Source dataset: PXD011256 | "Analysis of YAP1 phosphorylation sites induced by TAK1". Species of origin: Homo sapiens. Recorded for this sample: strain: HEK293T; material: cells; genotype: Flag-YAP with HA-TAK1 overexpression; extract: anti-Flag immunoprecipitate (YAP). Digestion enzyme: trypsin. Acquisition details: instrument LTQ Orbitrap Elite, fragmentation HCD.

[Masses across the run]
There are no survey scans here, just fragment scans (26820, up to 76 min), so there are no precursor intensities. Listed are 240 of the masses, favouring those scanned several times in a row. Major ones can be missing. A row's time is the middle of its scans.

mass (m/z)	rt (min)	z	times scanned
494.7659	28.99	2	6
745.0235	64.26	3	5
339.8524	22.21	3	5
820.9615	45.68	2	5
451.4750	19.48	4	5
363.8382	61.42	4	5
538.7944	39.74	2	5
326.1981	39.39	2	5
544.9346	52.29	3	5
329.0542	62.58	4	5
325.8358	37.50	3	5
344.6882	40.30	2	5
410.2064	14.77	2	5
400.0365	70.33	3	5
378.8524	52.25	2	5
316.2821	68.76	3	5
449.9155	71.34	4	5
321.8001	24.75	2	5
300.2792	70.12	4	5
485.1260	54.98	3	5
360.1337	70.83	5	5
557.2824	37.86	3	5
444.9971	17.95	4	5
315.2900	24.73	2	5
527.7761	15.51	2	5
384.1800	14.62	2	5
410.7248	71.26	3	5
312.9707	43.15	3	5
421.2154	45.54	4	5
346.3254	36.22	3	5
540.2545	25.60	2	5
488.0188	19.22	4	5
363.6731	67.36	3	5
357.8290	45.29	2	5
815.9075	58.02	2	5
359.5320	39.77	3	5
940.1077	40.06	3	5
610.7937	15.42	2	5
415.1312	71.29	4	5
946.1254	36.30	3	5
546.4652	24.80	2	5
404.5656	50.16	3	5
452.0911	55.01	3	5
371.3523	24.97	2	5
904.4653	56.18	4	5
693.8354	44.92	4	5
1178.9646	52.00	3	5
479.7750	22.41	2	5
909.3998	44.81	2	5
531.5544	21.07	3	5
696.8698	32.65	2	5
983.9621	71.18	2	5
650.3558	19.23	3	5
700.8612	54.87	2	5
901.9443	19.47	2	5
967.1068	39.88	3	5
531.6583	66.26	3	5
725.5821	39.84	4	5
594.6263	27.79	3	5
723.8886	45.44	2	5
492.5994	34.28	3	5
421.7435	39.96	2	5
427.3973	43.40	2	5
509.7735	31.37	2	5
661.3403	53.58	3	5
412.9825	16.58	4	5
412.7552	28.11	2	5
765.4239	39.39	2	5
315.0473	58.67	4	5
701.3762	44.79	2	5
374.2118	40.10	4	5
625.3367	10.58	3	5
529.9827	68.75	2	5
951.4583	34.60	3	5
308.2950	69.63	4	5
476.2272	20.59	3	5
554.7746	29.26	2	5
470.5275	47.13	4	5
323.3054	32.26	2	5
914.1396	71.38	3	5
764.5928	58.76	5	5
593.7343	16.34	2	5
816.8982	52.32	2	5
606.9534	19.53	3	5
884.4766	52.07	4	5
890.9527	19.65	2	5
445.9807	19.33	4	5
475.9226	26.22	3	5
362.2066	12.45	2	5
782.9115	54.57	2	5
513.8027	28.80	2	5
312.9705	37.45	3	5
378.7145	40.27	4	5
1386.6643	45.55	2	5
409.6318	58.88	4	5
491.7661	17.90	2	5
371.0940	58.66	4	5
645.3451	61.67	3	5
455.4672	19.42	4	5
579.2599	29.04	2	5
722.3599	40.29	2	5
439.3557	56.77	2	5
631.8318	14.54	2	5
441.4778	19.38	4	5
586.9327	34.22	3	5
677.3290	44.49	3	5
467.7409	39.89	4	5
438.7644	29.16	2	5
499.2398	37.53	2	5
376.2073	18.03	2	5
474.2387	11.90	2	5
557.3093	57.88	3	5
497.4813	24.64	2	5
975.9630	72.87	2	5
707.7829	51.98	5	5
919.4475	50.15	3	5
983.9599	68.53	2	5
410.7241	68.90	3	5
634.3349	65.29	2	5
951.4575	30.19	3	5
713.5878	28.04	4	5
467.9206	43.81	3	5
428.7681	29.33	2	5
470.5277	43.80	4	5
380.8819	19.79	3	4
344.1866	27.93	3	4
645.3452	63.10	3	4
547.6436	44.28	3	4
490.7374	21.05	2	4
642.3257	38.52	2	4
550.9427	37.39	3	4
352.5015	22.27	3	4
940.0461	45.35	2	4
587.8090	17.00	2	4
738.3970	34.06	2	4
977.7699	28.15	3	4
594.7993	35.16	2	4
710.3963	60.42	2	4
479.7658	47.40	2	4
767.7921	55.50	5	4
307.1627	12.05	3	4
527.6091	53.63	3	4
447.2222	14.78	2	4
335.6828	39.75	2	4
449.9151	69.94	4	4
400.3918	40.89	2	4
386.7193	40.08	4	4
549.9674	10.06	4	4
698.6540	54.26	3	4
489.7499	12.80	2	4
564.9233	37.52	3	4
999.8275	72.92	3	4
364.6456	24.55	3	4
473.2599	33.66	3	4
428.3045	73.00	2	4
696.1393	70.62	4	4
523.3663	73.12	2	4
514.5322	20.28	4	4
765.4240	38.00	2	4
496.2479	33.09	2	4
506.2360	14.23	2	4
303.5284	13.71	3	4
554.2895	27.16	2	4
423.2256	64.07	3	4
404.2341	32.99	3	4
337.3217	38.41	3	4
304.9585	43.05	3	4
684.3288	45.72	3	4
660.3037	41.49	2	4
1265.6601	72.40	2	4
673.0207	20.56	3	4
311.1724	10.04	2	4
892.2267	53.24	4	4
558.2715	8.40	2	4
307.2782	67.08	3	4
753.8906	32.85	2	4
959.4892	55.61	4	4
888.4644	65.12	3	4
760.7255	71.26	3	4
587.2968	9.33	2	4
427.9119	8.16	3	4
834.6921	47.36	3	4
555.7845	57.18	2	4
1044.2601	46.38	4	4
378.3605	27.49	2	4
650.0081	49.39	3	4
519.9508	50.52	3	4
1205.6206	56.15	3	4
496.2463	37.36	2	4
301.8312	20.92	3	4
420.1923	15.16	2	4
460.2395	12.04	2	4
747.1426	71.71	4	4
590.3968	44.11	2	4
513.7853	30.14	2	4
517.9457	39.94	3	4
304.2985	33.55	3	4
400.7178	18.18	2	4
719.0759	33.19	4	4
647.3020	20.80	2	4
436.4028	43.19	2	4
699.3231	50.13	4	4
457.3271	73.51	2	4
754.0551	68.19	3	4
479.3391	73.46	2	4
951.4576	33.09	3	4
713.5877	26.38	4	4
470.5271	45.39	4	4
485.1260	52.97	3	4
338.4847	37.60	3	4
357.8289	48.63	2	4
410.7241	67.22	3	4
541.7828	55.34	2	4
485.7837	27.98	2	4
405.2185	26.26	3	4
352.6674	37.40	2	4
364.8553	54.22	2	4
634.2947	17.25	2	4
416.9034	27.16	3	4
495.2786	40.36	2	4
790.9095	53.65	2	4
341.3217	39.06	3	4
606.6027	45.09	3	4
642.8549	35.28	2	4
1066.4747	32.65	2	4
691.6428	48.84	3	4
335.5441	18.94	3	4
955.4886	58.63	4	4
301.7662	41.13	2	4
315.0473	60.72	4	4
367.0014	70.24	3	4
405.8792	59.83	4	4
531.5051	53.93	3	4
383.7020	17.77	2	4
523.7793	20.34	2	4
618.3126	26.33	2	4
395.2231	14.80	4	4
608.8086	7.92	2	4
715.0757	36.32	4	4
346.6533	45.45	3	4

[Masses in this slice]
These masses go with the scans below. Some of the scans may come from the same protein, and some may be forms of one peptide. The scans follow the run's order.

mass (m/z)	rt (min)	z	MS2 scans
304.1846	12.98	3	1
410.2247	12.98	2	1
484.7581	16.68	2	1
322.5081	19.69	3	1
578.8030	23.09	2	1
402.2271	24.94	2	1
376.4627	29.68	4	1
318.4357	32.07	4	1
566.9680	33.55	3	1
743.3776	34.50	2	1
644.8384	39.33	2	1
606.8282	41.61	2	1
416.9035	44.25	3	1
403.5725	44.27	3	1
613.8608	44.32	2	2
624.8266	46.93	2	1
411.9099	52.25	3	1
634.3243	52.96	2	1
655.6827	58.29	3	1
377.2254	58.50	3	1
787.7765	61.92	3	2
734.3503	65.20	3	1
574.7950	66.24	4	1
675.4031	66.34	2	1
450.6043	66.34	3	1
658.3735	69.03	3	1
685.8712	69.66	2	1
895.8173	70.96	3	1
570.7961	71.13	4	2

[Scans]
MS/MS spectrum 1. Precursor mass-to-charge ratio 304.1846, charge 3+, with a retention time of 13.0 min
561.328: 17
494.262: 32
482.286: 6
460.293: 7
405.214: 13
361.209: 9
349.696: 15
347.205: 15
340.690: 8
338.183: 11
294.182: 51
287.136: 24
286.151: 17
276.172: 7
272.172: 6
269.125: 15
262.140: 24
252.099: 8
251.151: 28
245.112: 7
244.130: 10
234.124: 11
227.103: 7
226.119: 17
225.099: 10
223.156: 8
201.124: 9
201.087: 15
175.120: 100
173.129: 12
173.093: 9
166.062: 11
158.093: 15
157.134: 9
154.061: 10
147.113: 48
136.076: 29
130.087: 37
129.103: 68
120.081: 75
Fragment matches:
ion	m/z
y1-H2O	129.103
y1	147.113
y1-NH3	130.087
y2	262.140
y5	561.328
y6^2+	349.696
internal LHS	338.183
y2-H2O	244.130
y3	361.209
y6-H2O^2+	340.690
y2-NH3	245.112
Top hit: VLHSLVDK - 99%

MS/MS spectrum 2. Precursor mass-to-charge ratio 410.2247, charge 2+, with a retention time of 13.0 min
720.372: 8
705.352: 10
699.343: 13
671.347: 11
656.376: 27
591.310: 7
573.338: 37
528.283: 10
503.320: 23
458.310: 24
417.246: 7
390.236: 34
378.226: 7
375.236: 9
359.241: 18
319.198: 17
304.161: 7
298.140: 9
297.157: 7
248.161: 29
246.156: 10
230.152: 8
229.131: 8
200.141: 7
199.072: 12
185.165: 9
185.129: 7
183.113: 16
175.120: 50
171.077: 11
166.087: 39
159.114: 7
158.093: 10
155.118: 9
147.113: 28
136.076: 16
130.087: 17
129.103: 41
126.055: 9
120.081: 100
Fragment matches:
ion	m/z
y1	175.120
y5	573.338
y6-CH4SO	656.376
y4	458.310
y3	359.241
b2-CH4SO	183.113
y1-NH3	158.093
y2	246.156
b3-CH4SO	298.140
y2-NH3	229.131
y6	720.372
precursor-CH4SO^2+	378.226
Top hit: VM[Oxidation]DVIAR - 99%

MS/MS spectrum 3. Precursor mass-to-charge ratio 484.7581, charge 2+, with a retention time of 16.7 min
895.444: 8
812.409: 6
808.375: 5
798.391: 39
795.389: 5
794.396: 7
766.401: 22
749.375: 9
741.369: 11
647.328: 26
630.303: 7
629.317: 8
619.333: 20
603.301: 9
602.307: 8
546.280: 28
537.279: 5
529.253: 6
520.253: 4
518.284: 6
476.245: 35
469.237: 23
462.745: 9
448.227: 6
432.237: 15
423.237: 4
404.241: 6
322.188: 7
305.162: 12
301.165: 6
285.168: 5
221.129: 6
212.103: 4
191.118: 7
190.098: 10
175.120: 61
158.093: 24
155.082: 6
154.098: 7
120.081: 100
Fragment matches:
ion	m/z
imm. F	120.081
y1	175.120
y7	798.391
precursor-NH3^2+	476.245
b5	546.280
b6	647.328
y1-NH3	158.093
a7	766.401
a6	619.333
b4	432.237
y2-NH3	305.162
y6	741.369
b6-H2O	629.317
y2	322.188
b7	794.396
b6-NH3	630.303
a5	518.284
b5-NH3	529.253
a4	404.241
y4	537.279
b3	285.168
y4-NH3	520.253
y3	423.237
Top hit: R[Methyl]GGFNTFR - 90%

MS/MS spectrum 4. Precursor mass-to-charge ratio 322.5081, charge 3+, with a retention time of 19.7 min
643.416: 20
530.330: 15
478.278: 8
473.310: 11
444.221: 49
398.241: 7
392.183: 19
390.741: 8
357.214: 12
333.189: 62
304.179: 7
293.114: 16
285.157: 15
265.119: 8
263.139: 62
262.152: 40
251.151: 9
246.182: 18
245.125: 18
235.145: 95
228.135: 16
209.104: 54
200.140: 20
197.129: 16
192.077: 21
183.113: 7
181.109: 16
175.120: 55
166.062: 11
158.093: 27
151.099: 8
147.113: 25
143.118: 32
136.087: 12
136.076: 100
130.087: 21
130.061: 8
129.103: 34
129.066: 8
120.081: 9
Fragment matches:
ion	m/z
imm. Y	136.076
a2	235.145
b2	263.139
y3	333.189
y1	175.120
y4-NH3	444.221
y2	262.152
y1-NH3	158.093
b3	392.183
internal YE	293.114
internal YE-CO	265.119
Top hit: VYELQASR - 98%

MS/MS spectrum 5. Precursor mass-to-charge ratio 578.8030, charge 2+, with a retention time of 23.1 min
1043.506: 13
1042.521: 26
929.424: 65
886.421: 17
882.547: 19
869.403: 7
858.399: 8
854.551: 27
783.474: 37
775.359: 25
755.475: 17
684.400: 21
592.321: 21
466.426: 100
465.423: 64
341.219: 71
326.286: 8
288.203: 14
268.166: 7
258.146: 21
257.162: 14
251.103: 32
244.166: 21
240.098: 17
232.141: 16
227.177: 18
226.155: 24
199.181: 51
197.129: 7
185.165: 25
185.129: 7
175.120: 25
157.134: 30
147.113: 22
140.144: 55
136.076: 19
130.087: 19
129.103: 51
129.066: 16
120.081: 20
Fragment matches:
ion	m/z
y1	175.120
b2-H2O	240.098
y2	288.203
b8	869.403
Top hit: EQLASQPDLR - 30%; or EQHNKMTLR - 20%; or something unlisted - 50%

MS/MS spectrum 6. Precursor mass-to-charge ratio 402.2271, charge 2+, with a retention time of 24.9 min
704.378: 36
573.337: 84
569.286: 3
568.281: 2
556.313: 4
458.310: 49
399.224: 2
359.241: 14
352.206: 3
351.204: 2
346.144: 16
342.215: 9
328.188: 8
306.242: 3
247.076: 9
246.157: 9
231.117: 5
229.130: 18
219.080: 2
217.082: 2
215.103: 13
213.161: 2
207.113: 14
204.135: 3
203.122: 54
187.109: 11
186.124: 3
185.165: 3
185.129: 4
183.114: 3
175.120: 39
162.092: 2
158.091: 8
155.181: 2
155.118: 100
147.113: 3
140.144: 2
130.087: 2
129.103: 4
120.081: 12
Against scan 2, the neutral mass is about 16.00 Da lighter. Shared peaks include scan 2's y1, y2, y3, y4 and y5. Shifted by that mass: that scan's y6 to 704.378.
Fragment matches:
ion	m/z
y5	573.337
a2	203.122
y4	458.310
y1	175.120
y6	704.378
y2-NH3	229.130
b3	346.144
y3	359.241
internal DV	215.103
internal DV-CO	187.109
internal MD	247.076
y3-NH3	342.215
y2	246.157
internal DVI	328.188
y1-NH3	158.091
b2	231.117
y5-NH3	556.313
internal IA	185.129
internal VI-CO	185.165
internal VI	213.161
internal MD-CO	219.080
internal DVIA	399.224
Top hit: VMDVIAR - 99%

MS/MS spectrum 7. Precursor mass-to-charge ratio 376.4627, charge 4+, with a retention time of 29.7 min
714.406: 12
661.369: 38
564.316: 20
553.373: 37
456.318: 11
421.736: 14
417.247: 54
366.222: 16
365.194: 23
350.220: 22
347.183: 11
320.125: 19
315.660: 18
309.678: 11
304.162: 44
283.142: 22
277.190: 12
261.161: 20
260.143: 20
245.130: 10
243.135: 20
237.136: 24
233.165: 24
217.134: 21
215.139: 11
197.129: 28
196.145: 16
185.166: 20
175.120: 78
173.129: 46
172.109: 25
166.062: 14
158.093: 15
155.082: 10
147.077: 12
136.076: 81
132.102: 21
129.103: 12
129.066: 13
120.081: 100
Fragment matches:
ion	m/z
imm. F	120.081
y1	175.120
y3	417.247
y2	304.162
y5	661.369
internal VH	237.136
internal FL-CO	233.165
internal HIN	365.194
b3	350.220
internal PF-CO	217.134
y4	564.316
internal FL	261.161
internal LE	243.135
a2	185.166
y1-NH3	158.093
b7^2+	421.736
b6	714.406
internal LE-CO	215.139
internal PF	245.130
Top hit: IVHINHQPFLER - 99%

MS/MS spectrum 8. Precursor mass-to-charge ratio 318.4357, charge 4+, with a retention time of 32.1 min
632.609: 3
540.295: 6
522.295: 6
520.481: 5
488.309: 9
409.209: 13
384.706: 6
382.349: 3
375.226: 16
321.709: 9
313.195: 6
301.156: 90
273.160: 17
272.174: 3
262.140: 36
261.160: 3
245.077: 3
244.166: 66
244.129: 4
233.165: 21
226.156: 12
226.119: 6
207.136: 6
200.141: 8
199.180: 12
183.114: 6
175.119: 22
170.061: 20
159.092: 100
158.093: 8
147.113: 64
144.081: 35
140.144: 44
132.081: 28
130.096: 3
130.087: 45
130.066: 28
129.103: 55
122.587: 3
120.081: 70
Fragment matches:
ion	m/z
imm. W	159.092
y2	244.166
y1	147.113
b2^2+	129.103
y1-NH3	130.087
y2-H2O	226.156
b6-NH3^2+	384.706
b4-NH3	540.295
y2^2+	122.587
Top hit: KKWNLDELPK - 90%

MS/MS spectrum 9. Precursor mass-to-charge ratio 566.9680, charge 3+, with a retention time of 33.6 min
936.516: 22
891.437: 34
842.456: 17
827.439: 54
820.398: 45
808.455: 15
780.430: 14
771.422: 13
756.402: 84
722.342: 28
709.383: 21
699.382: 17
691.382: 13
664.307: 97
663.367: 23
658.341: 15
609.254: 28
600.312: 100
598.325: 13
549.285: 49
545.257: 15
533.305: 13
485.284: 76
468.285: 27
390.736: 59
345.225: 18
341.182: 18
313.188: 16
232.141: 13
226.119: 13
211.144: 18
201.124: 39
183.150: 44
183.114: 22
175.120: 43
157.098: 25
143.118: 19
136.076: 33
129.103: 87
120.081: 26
Fragment matches:
ion	m/z
y6-CH4SO	600.312
y6	664.307
y8-CH4SO	756.402
y5-CH4SO	485.284
y9-CH4SO	827.439
y5	549.285
y8	820.398
a2	183.150
y1	175.120
y9	891.437
b4	468.285
b10	936.516
b7	709.383
internal PSGV	341.182
y3	345.225
b2	211.144
y7-CH4SO	699.382
b8	808.455
y2	232.141
b7-H2O	691.382
Top hit: PLKEPSGVAGVDGM[Oxidation]LGR - 99%

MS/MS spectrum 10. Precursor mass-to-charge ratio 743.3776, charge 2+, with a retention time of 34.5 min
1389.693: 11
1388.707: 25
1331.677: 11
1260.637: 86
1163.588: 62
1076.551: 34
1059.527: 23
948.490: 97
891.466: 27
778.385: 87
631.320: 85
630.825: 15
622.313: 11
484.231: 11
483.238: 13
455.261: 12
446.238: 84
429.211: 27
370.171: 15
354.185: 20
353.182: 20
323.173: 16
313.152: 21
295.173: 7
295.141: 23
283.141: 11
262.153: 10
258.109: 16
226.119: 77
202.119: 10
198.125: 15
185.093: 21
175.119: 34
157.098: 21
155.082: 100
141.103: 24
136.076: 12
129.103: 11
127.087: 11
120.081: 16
Fragment matches:
ion	m/z
b2	155.082
y9	948.490
y7	778.385
y12	1260.637
y6	631.320
y4	446.238
b3	226.119
y11	1163.588
y1	175.119
y10	1076.551
y4-NH3	429.211
y8	891.466
y14	1388.707
y10-NH3	1059.527
internal PSQ-H2O	295.141
internal PS	185.093
internal PS-CO	157.098
internal PSQ	313.152
b4	323.173
imm. F	120.081
internal PSQG	370.171
y12^2+	630.825
a3	198.125
internal GQP	283.141
a2	127.087
y12-NH3^2+	622.313
y13	1331.677
y2	262.153
Top hit: PGAPSQGLFGQPSSR - 99%

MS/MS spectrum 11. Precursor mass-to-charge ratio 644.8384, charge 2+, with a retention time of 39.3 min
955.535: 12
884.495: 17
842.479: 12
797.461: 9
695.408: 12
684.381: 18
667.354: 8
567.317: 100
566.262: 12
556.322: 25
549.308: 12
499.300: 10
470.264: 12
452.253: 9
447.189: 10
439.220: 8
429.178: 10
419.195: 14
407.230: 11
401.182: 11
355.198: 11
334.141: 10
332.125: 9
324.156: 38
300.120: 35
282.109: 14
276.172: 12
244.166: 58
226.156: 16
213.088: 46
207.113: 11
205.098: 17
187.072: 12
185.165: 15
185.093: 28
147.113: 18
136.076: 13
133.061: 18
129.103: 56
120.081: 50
Fragment matches:
ion	m/z
imm. F	120.081
y6	556.322
y7	684.381
y9	884.495
b2	205.098
y10	955.535
b3	334.141
y5	499.300
y8	797.461
y7-NH3	667.354
Top hit: FGEASLQGPGLGR - 99%

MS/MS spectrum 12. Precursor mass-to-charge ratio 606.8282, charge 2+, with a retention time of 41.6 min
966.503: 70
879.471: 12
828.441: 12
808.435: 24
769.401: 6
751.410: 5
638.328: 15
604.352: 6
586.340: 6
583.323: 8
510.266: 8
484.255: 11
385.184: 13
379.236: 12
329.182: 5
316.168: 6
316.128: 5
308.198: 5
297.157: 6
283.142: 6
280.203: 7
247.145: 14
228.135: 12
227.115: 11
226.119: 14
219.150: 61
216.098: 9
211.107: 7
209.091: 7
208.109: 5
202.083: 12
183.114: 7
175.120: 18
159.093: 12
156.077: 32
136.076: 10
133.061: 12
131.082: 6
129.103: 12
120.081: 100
Fragment matches:
ion	m/z
imm. F	120.081
y9	966.503
a2	219.150
y7	808.435
y1	175.120
y5	638.328
b2	247.145
y8	879.471
internal SAG	216.098
y4	510.266
b3-H2O	316.168
y6	751.410
internal SAGI	329.182
Top hit: FVSAGIQTSFR - 90%

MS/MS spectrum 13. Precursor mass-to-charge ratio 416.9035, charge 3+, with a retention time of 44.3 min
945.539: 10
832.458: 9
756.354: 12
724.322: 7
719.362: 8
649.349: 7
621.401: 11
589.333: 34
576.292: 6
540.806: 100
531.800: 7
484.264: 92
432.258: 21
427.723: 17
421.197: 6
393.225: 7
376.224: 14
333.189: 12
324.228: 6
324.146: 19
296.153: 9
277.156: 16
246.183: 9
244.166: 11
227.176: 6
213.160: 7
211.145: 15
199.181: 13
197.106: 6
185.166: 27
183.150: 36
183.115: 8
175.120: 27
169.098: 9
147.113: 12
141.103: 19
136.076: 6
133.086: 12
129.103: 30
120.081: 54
Fragment matches:
ion	m/z
y10^2+	540.806
y9^2+	484.264
internal PI-CO	183.150
y11^2+	589.333
y1	175.120
y4	432.258
a2	141.103
y8^2+	427.723
internal PI	211.145
internal IL-CO	199.181
y3	333.189
b2	169.098
y7-NH3	724.322
y11^3+	393.225
y10-H2O^2+	531.800
internal PIL	324.228
internal IL	227.176
Top hit: APILIATDVASR and a sodium ion in place of a proton (+21.982 Da), position not fixed by the fragments - 90%

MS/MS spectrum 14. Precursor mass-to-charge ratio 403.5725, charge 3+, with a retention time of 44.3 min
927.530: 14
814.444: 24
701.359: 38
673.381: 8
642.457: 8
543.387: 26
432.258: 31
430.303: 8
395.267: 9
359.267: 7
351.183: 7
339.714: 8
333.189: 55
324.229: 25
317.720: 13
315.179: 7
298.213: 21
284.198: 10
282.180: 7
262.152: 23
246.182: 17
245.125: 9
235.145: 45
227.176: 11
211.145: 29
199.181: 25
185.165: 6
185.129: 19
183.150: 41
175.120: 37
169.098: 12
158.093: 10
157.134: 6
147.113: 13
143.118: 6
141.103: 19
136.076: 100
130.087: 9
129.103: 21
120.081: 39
Fragment matches: no ion series assigned
Top hit: no peptide assigned

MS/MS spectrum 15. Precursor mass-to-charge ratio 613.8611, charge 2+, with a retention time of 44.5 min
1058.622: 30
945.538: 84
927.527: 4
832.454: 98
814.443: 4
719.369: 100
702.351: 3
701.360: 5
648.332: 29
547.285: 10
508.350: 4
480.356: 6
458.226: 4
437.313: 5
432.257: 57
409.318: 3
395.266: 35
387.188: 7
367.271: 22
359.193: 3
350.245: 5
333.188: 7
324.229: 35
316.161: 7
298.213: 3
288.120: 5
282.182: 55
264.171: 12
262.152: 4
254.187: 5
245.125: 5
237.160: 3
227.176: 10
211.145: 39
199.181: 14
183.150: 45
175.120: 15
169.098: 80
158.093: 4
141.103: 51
Compared with scan 13, the neutral mass is about 21.98 Da lighter. Shared peaks include scan 13's b2, y1, y3 and y4.
Fragment matches:
ion	m/z
y7	719.369
y8	832.454
y9	945.538
b2	169.098
y4	432.257
b3	282.182
a2	141.103
internal PI-CO	183.150
internal PI	211.145
internal PIL	324.229
b4	395.266
y10	1058.622
y6	648.332
a4	367.271
y1	175.120
internal IL-CO	199.181
b3-H2O	264.171
internal IL	227.176
y5	547.285
y3-NH3	316.161
y3	333.188
internal ATDV	387.188
a5	480.356
y7-H2O	701.360
y2-NH3	245.125
a3	254.187
internal ATD	288.120
internal PILI	437.313
y8-H2O	814.443
b5	508.350
y2	262.152
y1-NH3	158.093
y9-H2O	927.527
internal LIA	298.213
Top hit: APILIATDVASR - 99%

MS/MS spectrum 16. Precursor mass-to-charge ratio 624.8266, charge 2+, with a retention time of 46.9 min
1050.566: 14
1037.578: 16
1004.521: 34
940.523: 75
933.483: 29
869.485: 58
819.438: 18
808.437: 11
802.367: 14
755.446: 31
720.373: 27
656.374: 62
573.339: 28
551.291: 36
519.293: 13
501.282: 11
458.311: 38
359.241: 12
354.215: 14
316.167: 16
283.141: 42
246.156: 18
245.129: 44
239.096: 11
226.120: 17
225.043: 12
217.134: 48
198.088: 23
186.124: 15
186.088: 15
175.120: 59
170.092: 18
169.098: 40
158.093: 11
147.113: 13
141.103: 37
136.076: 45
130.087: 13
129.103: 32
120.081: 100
Relative to scan 2, this peptide measures about 429.20 Da heavier. The peaks in common include that scan's y1, y2, y3, y4, y5 and y6.
Fragment matches:
ion	m/z
imm. F	120.081
y9-CH4SO	940.523
y6-CH4SO	656.374
y1	175.120
y8-CH4SO	869.485
a2	217.134
b2	245.129
internal PAN	283.141
internal PA	169.098
y4	458.311
internal PA-CO	141.103
y10^2+	551.291
y9	1004.521
y7-CH4SO	755.446
y8	933.483
y5	573.339
y6	720.373
y7	819.438
y2	246.156
b3	316.167
y10-CH4SO	1037.578
internal AN	186.088
y10-CH4SO^2+	519.293
y3	359.241
y1-NH3	158.093
Top hit: FPANVM[Oxidation]DVIAR - 99%

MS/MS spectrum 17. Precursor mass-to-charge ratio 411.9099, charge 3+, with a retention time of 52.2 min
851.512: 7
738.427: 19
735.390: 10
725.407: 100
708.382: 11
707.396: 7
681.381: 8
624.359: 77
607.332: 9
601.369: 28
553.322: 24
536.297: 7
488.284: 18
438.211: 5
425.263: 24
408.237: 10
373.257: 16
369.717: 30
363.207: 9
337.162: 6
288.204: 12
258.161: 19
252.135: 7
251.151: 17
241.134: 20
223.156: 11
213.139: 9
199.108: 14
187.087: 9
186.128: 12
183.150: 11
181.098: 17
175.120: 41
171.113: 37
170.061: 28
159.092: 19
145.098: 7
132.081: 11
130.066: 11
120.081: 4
Fragment matches:
ion	m/z
y1	175.120
y6^2+	369.717
y5	601.369
y6	738.427
a2	258.161
imm. W	159.092
y4	488.284
y3	373.257
y7	851.512
Top hit: WVPLHLDVVR - 99%

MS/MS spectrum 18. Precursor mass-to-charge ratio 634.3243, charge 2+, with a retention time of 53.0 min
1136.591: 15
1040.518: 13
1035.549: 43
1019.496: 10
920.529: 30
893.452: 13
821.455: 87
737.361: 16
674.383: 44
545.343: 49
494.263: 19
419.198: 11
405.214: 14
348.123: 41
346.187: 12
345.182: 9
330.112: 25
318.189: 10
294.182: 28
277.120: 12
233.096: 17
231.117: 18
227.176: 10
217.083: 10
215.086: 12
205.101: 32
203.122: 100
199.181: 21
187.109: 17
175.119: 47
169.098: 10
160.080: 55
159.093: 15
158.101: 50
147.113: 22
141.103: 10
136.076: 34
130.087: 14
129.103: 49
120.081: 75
Fragment matches:
ion	m/z
y7	821.455
imm. F	120.081
y5	545.343
y1	175.119
y6	674.383
y9	1035.549
b3	348.123
a2	205.101
y8	920.529
b3-H2O	330.112
internal II-CO	199.181
b2	233.096
y10	1136.591
b2-H2O	215.086
internal FE	277.120
internal TD	217.083
internal II	227.176
Top hit: MTDVFEGSIIR - 99%

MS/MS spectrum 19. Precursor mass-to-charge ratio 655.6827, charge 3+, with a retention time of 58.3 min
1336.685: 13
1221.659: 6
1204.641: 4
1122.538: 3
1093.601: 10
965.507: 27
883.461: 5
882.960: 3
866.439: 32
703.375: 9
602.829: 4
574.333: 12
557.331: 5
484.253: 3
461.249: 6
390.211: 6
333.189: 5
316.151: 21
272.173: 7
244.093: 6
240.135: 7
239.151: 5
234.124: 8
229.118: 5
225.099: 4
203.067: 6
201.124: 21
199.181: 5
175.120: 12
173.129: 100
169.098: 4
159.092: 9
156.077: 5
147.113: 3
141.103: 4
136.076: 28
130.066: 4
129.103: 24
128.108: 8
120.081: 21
Fragment matches:
ion	m/z
a2	173.129
y7	866.439
imm. Y	136.076
y8	965.507
b2	201.124
internal SDL	316.151
y11	1336.685
y5	574.333
y1	175.120
y9	1093.601
y6	703.375
y10	1221.659
internal SD	203.067
y4	461.249
internal DQ	244.093
y3	333.189
internal DL	229.118
y15^2+ isotope	883.461
y10-NH3	1204.641
y15^2+	882.960
Top hit: TVSDLIDQKVYELQASR - 99%

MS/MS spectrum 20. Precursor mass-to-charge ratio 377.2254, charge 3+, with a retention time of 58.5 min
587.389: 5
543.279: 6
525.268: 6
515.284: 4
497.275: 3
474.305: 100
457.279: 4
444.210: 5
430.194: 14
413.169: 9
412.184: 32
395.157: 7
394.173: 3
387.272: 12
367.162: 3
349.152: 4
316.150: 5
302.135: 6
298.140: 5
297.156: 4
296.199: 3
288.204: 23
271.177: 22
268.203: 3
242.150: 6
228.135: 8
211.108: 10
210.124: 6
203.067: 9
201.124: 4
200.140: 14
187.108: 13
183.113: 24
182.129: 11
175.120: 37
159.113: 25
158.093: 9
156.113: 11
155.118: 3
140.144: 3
Fragment matches:
ion	m/z
y4	474.305
y1	175.120
b4-H2O	412.184
internal VS-CO	159.113
internal IS-H2O	183.113
y2	288.204
y2-NH3	271.177
b4	430.194
a2	200.140
internal VS	187.108
y3	387.272
b2-NH3	211.108
b4-NH3	413.169
y1-NH3	158.093
internal SD	203.067
b2	228.135
b5-H2O	525.268
internal VSD	302.135
b2-H2O	210.124
b5	543.279
y5	587.389
internal SDL	316.150
b3-NH3	298.140
a5	515.284
b3-H2O	297.156
y4-NH3	457.279
internal IS	201.124
Top hit: QVSDLISVLR - 99%

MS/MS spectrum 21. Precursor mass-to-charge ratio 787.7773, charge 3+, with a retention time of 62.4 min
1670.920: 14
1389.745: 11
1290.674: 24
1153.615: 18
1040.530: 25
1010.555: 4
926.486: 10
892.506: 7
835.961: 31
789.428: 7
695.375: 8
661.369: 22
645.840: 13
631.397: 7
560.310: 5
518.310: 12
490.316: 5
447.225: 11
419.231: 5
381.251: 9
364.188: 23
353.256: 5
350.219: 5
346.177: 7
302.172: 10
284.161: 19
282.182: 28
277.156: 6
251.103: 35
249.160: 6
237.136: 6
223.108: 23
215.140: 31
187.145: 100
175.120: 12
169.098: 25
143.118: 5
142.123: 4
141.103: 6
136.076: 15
Fragment matches:
ion	m/z
a2	187.145
internal SY	251.103
y14^2+	835.961
b2	215.140
internal LPA	282.182
y8	1040.530
internal PA	169.098
y10	1290.674
internal LSY	364.188
internal SY-CO	223.108
y5	661.369
b3-H2O	284.161
y9	1153.615
imm. Y	136.076
y14	1670.920
y10^2+	645.840
internal PAIVH	518.310
y1	175.120
b4-H2O	447.225
y11	1389.745
b3	302.172
y7	926.486
internal PAIV	381.251
y11^2+	695.375
internal LSY-H2O	346.177
y6	789.428
y15^2+	892.506
internal PAIVHI	631.397
internal YL	277.156
internal YL-CO	249.160
internal PA-CO	141.103
internal VH	237.136
internal IVH	350.219
b5-H2O	560.310
Top hit: TLSYLLPAIVHINHQPFLER - 99%

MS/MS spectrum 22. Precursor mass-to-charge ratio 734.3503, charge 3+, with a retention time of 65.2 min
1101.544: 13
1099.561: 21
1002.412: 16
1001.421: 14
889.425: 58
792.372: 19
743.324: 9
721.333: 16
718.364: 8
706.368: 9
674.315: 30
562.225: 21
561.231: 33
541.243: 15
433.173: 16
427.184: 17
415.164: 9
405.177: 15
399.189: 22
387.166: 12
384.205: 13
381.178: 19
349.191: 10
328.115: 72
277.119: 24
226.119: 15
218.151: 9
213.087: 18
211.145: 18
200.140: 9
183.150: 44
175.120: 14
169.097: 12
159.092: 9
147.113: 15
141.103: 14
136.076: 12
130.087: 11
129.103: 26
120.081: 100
Fragment matches: no ion series assigned
Top hit: unidentified

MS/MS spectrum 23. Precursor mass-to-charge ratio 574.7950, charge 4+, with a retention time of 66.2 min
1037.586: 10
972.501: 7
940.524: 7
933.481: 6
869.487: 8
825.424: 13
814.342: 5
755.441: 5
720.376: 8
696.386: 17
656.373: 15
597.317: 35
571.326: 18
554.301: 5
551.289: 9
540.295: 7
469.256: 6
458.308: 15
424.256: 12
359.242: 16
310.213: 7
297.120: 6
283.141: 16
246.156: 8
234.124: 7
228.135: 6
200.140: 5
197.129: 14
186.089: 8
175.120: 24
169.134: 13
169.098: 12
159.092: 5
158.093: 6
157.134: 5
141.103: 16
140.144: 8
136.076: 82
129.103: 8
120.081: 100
Against scan 16, this peptide measures about 1047.51 Da heavier. Recurring here: that scan's y1, y2, y3, y4, y6, y8 and y10^2+.
Fragment matches:
ion	m/z
imm. F	120.081
imm. Y	136.076
y1	175.120
b5	571.326
y3	359.242
internal PAN	283.141
internal PA-CO	141.103
y6-CH4SO	656.373
y4	458.308
b2	197.129
a2	169.134
internal PA	169.098
b4	424.256
y10^2+	551.289
internal AN	186.089
y8-CH4SO	869.487
y2	246.156
y6	720.376
b3	310.213
y9-CH4SO	940.524
y8	933.481
y1-NH3	158.093
internal LN	228.135
y7-CH4SO	755.441
internal LN-CO	200.140
b5-NH3	554.301
Top hit: PVLNFYEANFPANVM[Oxidation]DVIAR - 99%

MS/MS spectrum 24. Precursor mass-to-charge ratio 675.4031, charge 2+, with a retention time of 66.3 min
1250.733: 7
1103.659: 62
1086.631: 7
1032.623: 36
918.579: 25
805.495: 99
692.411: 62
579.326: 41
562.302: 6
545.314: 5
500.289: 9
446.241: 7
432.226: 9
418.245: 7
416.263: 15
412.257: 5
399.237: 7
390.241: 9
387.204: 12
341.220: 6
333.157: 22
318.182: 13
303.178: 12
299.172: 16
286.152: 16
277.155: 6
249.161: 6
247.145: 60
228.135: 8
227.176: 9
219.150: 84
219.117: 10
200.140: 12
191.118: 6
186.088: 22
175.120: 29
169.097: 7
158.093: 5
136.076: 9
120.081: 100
Fragment matches:
ion	m/z
imm. F	120.081
y6	805.495
a2	219.150
y9	1103.659
y5	692.411
b2	247.145
y4	579.326
y8	1032.623
y1	175.120
y7	918.579
internal AN	186.088
internal FAN	333.157
y2-NH3	286.152
internal ANI	299.172
y3	416.263
b3	318.182
y2	303.178
internal NI-CO	200.140
internal LLY	390.241
b4	432.226
imm. Y	136.076
internal IL	227.176
internal NI	228.135
y10	1250.733
y3-NH3	399.237
internal FANI	446.241
y9-NH3	1086.631
internal LY	277.155
internal NIL	341.220
y4-NH3	562.302
internal LY-CO	249.161
y1-NH3	158.093
internal ANIL	412.257
b5	545.314
Top hit: VFANILLYIQR - 99%

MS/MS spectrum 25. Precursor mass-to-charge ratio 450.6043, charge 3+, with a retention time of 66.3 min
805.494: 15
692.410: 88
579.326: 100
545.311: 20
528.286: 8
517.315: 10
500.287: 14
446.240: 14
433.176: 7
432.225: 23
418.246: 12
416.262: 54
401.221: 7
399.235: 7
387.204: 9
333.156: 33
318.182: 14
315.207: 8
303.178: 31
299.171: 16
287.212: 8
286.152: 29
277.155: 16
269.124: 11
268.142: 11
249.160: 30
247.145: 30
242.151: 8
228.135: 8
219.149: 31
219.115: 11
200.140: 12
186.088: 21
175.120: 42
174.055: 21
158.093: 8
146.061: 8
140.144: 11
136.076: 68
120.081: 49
The same neutral mass as scan 24, at another charge and at about the same time. Recurring here: scan 24's b4, b5, y1, y2, y3, y4, y5 and y6.
Fragment matches:
ion	m/z
y4	579.326
y5	692.410
imm. Y	136.076
y3	416.262
imm. F	120.081
y1	175.120
internal FAN	333.156
a2	219.149
y2	303.178
internal LY-CO	249.160
b2	247.145
y2-NH3	286.152
b4	432.225
internal AN	186.088
b5	545.311
internal ANI	299.171
internal LY	277.155
y6	805.494
internal FANI	446.240
b3	318.182
internal NI-CO	200.140
internal FA	219.115
a5	517.315
internal IQ	242.151
internal NI	228.135
y1-NH3	158.093
b5-NH3	528.286
y3-NH3	399.235
Top hit: VFANILLYIQR - 99%

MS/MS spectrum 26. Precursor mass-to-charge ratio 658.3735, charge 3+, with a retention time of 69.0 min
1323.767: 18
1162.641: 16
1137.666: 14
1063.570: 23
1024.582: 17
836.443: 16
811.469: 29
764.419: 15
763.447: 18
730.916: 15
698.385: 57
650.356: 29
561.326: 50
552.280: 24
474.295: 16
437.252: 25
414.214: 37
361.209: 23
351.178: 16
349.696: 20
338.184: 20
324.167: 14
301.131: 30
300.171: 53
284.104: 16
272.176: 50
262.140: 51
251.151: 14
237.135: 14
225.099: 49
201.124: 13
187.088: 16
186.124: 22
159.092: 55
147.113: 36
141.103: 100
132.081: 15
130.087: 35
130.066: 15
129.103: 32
Relative to scan 1, this peptide measures about 1062.57 Da heavier. The peaks in common include scan 1's y1, y2, y3, y5 and y6^2+.
Fragment matches:
ion	m/z
y6	698.385
imm. W	159.092
b2	300.171
y2	262.140
a2	272.176
y5	561.326
internal HS	225.099
b3	414.214
y1	147.113
y1-NH3	130.087
y1-H2O	129.103
internal WN	301.131
y7	811.469
internal HSVL	437.252
y3	361.209
b9	1063.570
y6^2+	349.696
internal LHS	338.184
y12	1323.767
y9	1024.582
y4	474.295
b10	1162.641
internal NVH	351.178
b7	836.443
y13^2+	730.916
internal VH	237.135
internal VHS	324.167
internal LH	251.151
y10	1137.666
internal SL	201.124
Top hit: IWNVHSVLNVLHSLVDK - 99%

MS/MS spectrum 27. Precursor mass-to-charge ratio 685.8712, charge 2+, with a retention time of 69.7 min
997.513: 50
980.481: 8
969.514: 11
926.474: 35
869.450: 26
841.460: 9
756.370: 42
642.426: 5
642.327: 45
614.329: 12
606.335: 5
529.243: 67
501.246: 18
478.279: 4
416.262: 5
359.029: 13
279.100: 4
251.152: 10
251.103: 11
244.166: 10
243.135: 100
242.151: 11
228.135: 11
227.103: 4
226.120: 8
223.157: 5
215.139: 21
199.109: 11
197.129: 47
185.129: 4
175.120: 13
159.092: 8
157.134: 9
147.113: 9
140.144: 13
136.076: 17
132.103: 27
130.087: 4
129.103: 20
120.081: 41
Fragment matches:
ion	m/z
y2-H2O	243.135
b4	529.243
b9	997.513
b5	642.327
b6	756.370
b8	926.474
y1	132.103
b7	869.450
a4	501.246
imm. Y	136.076
a5	614.329
a9	969.514
internal IGA	242.151
a2	251.103
internal IN	228.135
internal IH	251.152
internal AL-CO	157.134
a7	841.460
b9-NH3	980.481
internal IH-CO	223.157
b2	279.100
internal IHIN	478.279
internal AL	185.129
Top hit: DYIHINIGALEL - 99%

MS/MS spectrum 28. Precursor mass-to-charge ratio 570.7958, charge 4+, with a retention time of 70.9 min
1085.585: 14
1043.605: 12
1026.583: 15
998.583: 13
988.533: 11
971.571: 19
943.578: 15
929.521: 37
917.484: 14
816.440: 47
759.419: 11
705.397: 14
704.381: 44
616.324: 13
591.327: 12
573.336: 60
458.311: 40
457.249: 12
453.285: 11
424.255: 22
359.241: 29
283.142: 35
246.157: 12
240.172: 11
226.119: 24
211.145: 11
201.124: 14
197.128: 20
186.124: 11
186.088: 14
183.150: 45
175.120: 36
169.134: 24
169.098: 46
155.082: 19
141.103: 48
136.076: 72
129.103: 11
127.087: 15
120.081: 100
Relative to scan 23, this peptide measures about 16.00 Da lighter. The peaks in common include that scan's b2, b4, y1, y2, y3 and y4. Shifted by that mass: scan 23's y6 to 704.381, y8 to 917.484.
Fragment matches:
ion	m/z
imm. F	120.081
imm. Y	136.076
y5	573.336
internal PA-CO	141.103
internal PA	169.098
y6	704.381
y4	458.311
y1	175.120
internal PAN	283.142
y3	359.241
a2	169.134
b4	424.255
b2	197.128
y8	917.484
internal AN	186.088
y10	1085.585
y2	246.157
y9	988.533
Top hit: PVLNFYEANFPANVMDVIAR - 99%

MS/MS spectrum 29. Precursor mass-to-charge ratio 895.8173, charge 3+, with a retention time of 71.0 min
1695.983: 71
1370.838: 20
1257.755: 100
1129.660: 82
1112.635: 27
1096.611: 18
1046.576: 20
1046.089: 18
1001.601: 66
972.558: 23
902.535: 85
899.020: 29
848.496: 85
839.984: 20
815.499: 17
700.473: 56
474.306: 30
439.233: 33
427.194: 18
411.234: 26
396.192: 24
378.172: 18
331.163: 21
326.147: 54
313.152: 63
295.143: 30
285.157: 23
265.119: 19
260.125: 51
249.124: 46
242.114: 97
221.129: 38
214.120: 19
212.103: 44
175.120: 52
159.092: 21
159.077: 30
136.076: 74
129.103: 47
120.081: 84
Fragment matches:
ion	m/z
y11	1257.755
b3-H2O	242.114
y8	902.535
y15^2+	848.496
imm. F	120.081
y10	1129.660
imm. Y	136.076
y15	1695.983
y9	1001.601
b4-H2O	313.152
y6	700.473
internal PNN	326.147
y1	175.120
b3	260.125
internal TF	249.124
internal PN	212.103
internal TF-CO	221.129
internal PNNI	439.233
internal FF	295.143
y4	474.306
b2	159.077
y16^2+	899.020
y10-NH3	1112.635
internal TFF	396.192
y17^2+	972.558
b4	331.163
y12	1370.838
y15-NH3^2+	839.984
internal YT	265.119
y19^2+	1096.611
y18^2+	1046.089
internal TPNN	427.194
y7	815.499
Top hit: TGTAYTFFTPNNIKQVSDLISVLR - 99%

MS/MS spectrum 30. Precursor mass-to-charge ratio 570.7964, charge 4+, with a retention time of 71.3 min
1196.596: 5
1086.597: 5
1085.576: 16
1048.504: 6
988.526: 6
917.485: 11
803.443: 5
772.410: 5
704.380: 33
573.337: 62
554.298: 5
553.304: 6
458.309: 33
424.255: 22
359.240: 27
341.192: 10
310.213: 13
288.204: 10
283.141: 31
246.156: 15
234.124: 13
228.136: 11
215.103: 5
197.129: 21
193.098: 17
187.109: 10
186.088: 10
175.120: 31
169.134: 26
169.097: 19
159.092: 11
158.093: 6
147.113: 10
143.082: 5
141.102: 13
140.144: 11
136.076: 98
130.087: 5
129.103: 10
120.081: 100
Same precursor as scan 28 and at about the same time. The peaks in common include that scan's y2, y3, y4, y5, y6, y8, y9 and y10.
Fragment matches:
ion	m/z
imm. F	120.081
imm. Y	136.076
y5	573.337
y6	704.380
y4	458.309
internal PAN	283.141
y1	175.120
y3	359.240
a2	169.134
b4	424.255
b2	197.129
internal PA	169.097
y10	1085.576
y2	246.156
internal PA-CO	141.102
b3	310.213
internal LN	228.136
y8	917.485
internal AN	186.088
internal DV-CO	187.109
y1-NH3	158.093
y9	988.526
b9	1048.504
internal DV	215.103
b5-NH3	554.298
y7	803.443
Top hit: PVLNFYEANFPANVMDVIAR - 99%

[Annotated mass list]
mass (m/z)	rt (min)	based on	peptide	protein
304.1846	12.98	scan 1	VLHSLVDK	EIF3L
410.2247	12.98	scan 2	VM[Oxidation]DVIAR	DDX5
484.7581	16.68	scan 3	R[Methyl]GGFNTFR	DDX5
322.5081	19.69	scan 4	VYELQASR	EIF3L
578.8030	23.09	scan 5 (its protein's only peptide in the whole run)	EQLASQPDLR (only a guess)	RNF6, if the peptide is right (rests on one peptide)
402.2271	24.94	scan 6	VMDVIAR	DDX5
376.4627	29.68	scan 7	IVHINHQPFLER	DDX5
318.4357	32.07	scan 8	KKWNLDELPK	DDX5
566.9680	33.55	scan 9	PLKEPSGVAGVDGM[Oxidation]LGR	DDX54
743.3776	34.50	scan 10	PGAPSQGLFGQPSSR	NCOA5
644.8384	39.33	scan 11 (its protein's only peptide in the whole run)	FGEASLQGPGLGR	ZSCAN25 (rests on one peptide)
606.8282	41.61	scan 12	FVSAGIQTSFR	DDX5
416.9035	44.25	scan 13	APILIATDVASR with a sodium ion in place of a proton (+21.982 Da) (unlocalised)	DDX5 (or a close relative)
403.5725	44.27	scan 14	unassigned	-
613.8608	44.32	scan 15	APILIATDVASR	DDX5 (or a close relative)
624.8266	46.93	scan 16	FPANVM[Oxidation]DVIAR	DDX5
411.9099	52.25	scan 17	WVPLHLDVVR	LARP1B
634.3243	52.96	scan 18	MTDVFEGSIIR	MTREX
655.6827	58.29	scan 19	TVSDLIDQKVYELQASR	EIF3L
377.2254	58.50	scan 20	QVSDLISVLR	DDX5
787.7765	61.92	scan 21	TLSYLLPAIVHINHQPFLER	DDX5
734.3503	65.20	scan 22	unassigned	-
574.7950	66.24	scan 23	PVLNFYEANFPANVM[Oxidation]DVIAR	DDX5
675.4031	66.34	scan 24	VFANILLYIQR	EIF3L
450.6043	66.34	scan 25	VFANILLYIQR	EIF3L
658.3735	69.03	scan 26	IWNVHSVLNVLHSLVDK	EIF3L
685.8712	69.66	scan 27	DYIHINIGALEL	DDX5
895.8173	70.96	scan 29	TGTAYTFFTPNNIKQVSDLISVLR	DDX5
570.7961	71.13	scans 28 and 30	PVLNFYEANFPANVMDVIAR	DDX5

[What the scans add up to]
- Scans 1, 4, 19, 24, 25 and 26: 5 peptides of Eukaryotic translation initiation factor 3 subunit L (EIF3L, Q9Y262). These scans cover residues 62-78, 221-237 and 335-345 of its 564 residues.
- Scans 2, 3, 6, 7, 8, 12, 13, 15, 16, 20, 21, 23, 27, 28, 29 and 30: 12 peptides of Probable ATP-dependent RNA helicase DDX5 (DDX5, P17844). These scans cover residues 44-53, 92-111, 145-164, 296-307, 392-403, 438-461, 502-509 and 549-559 of its 614 residues. 1 of the peptides could also come from a close relative.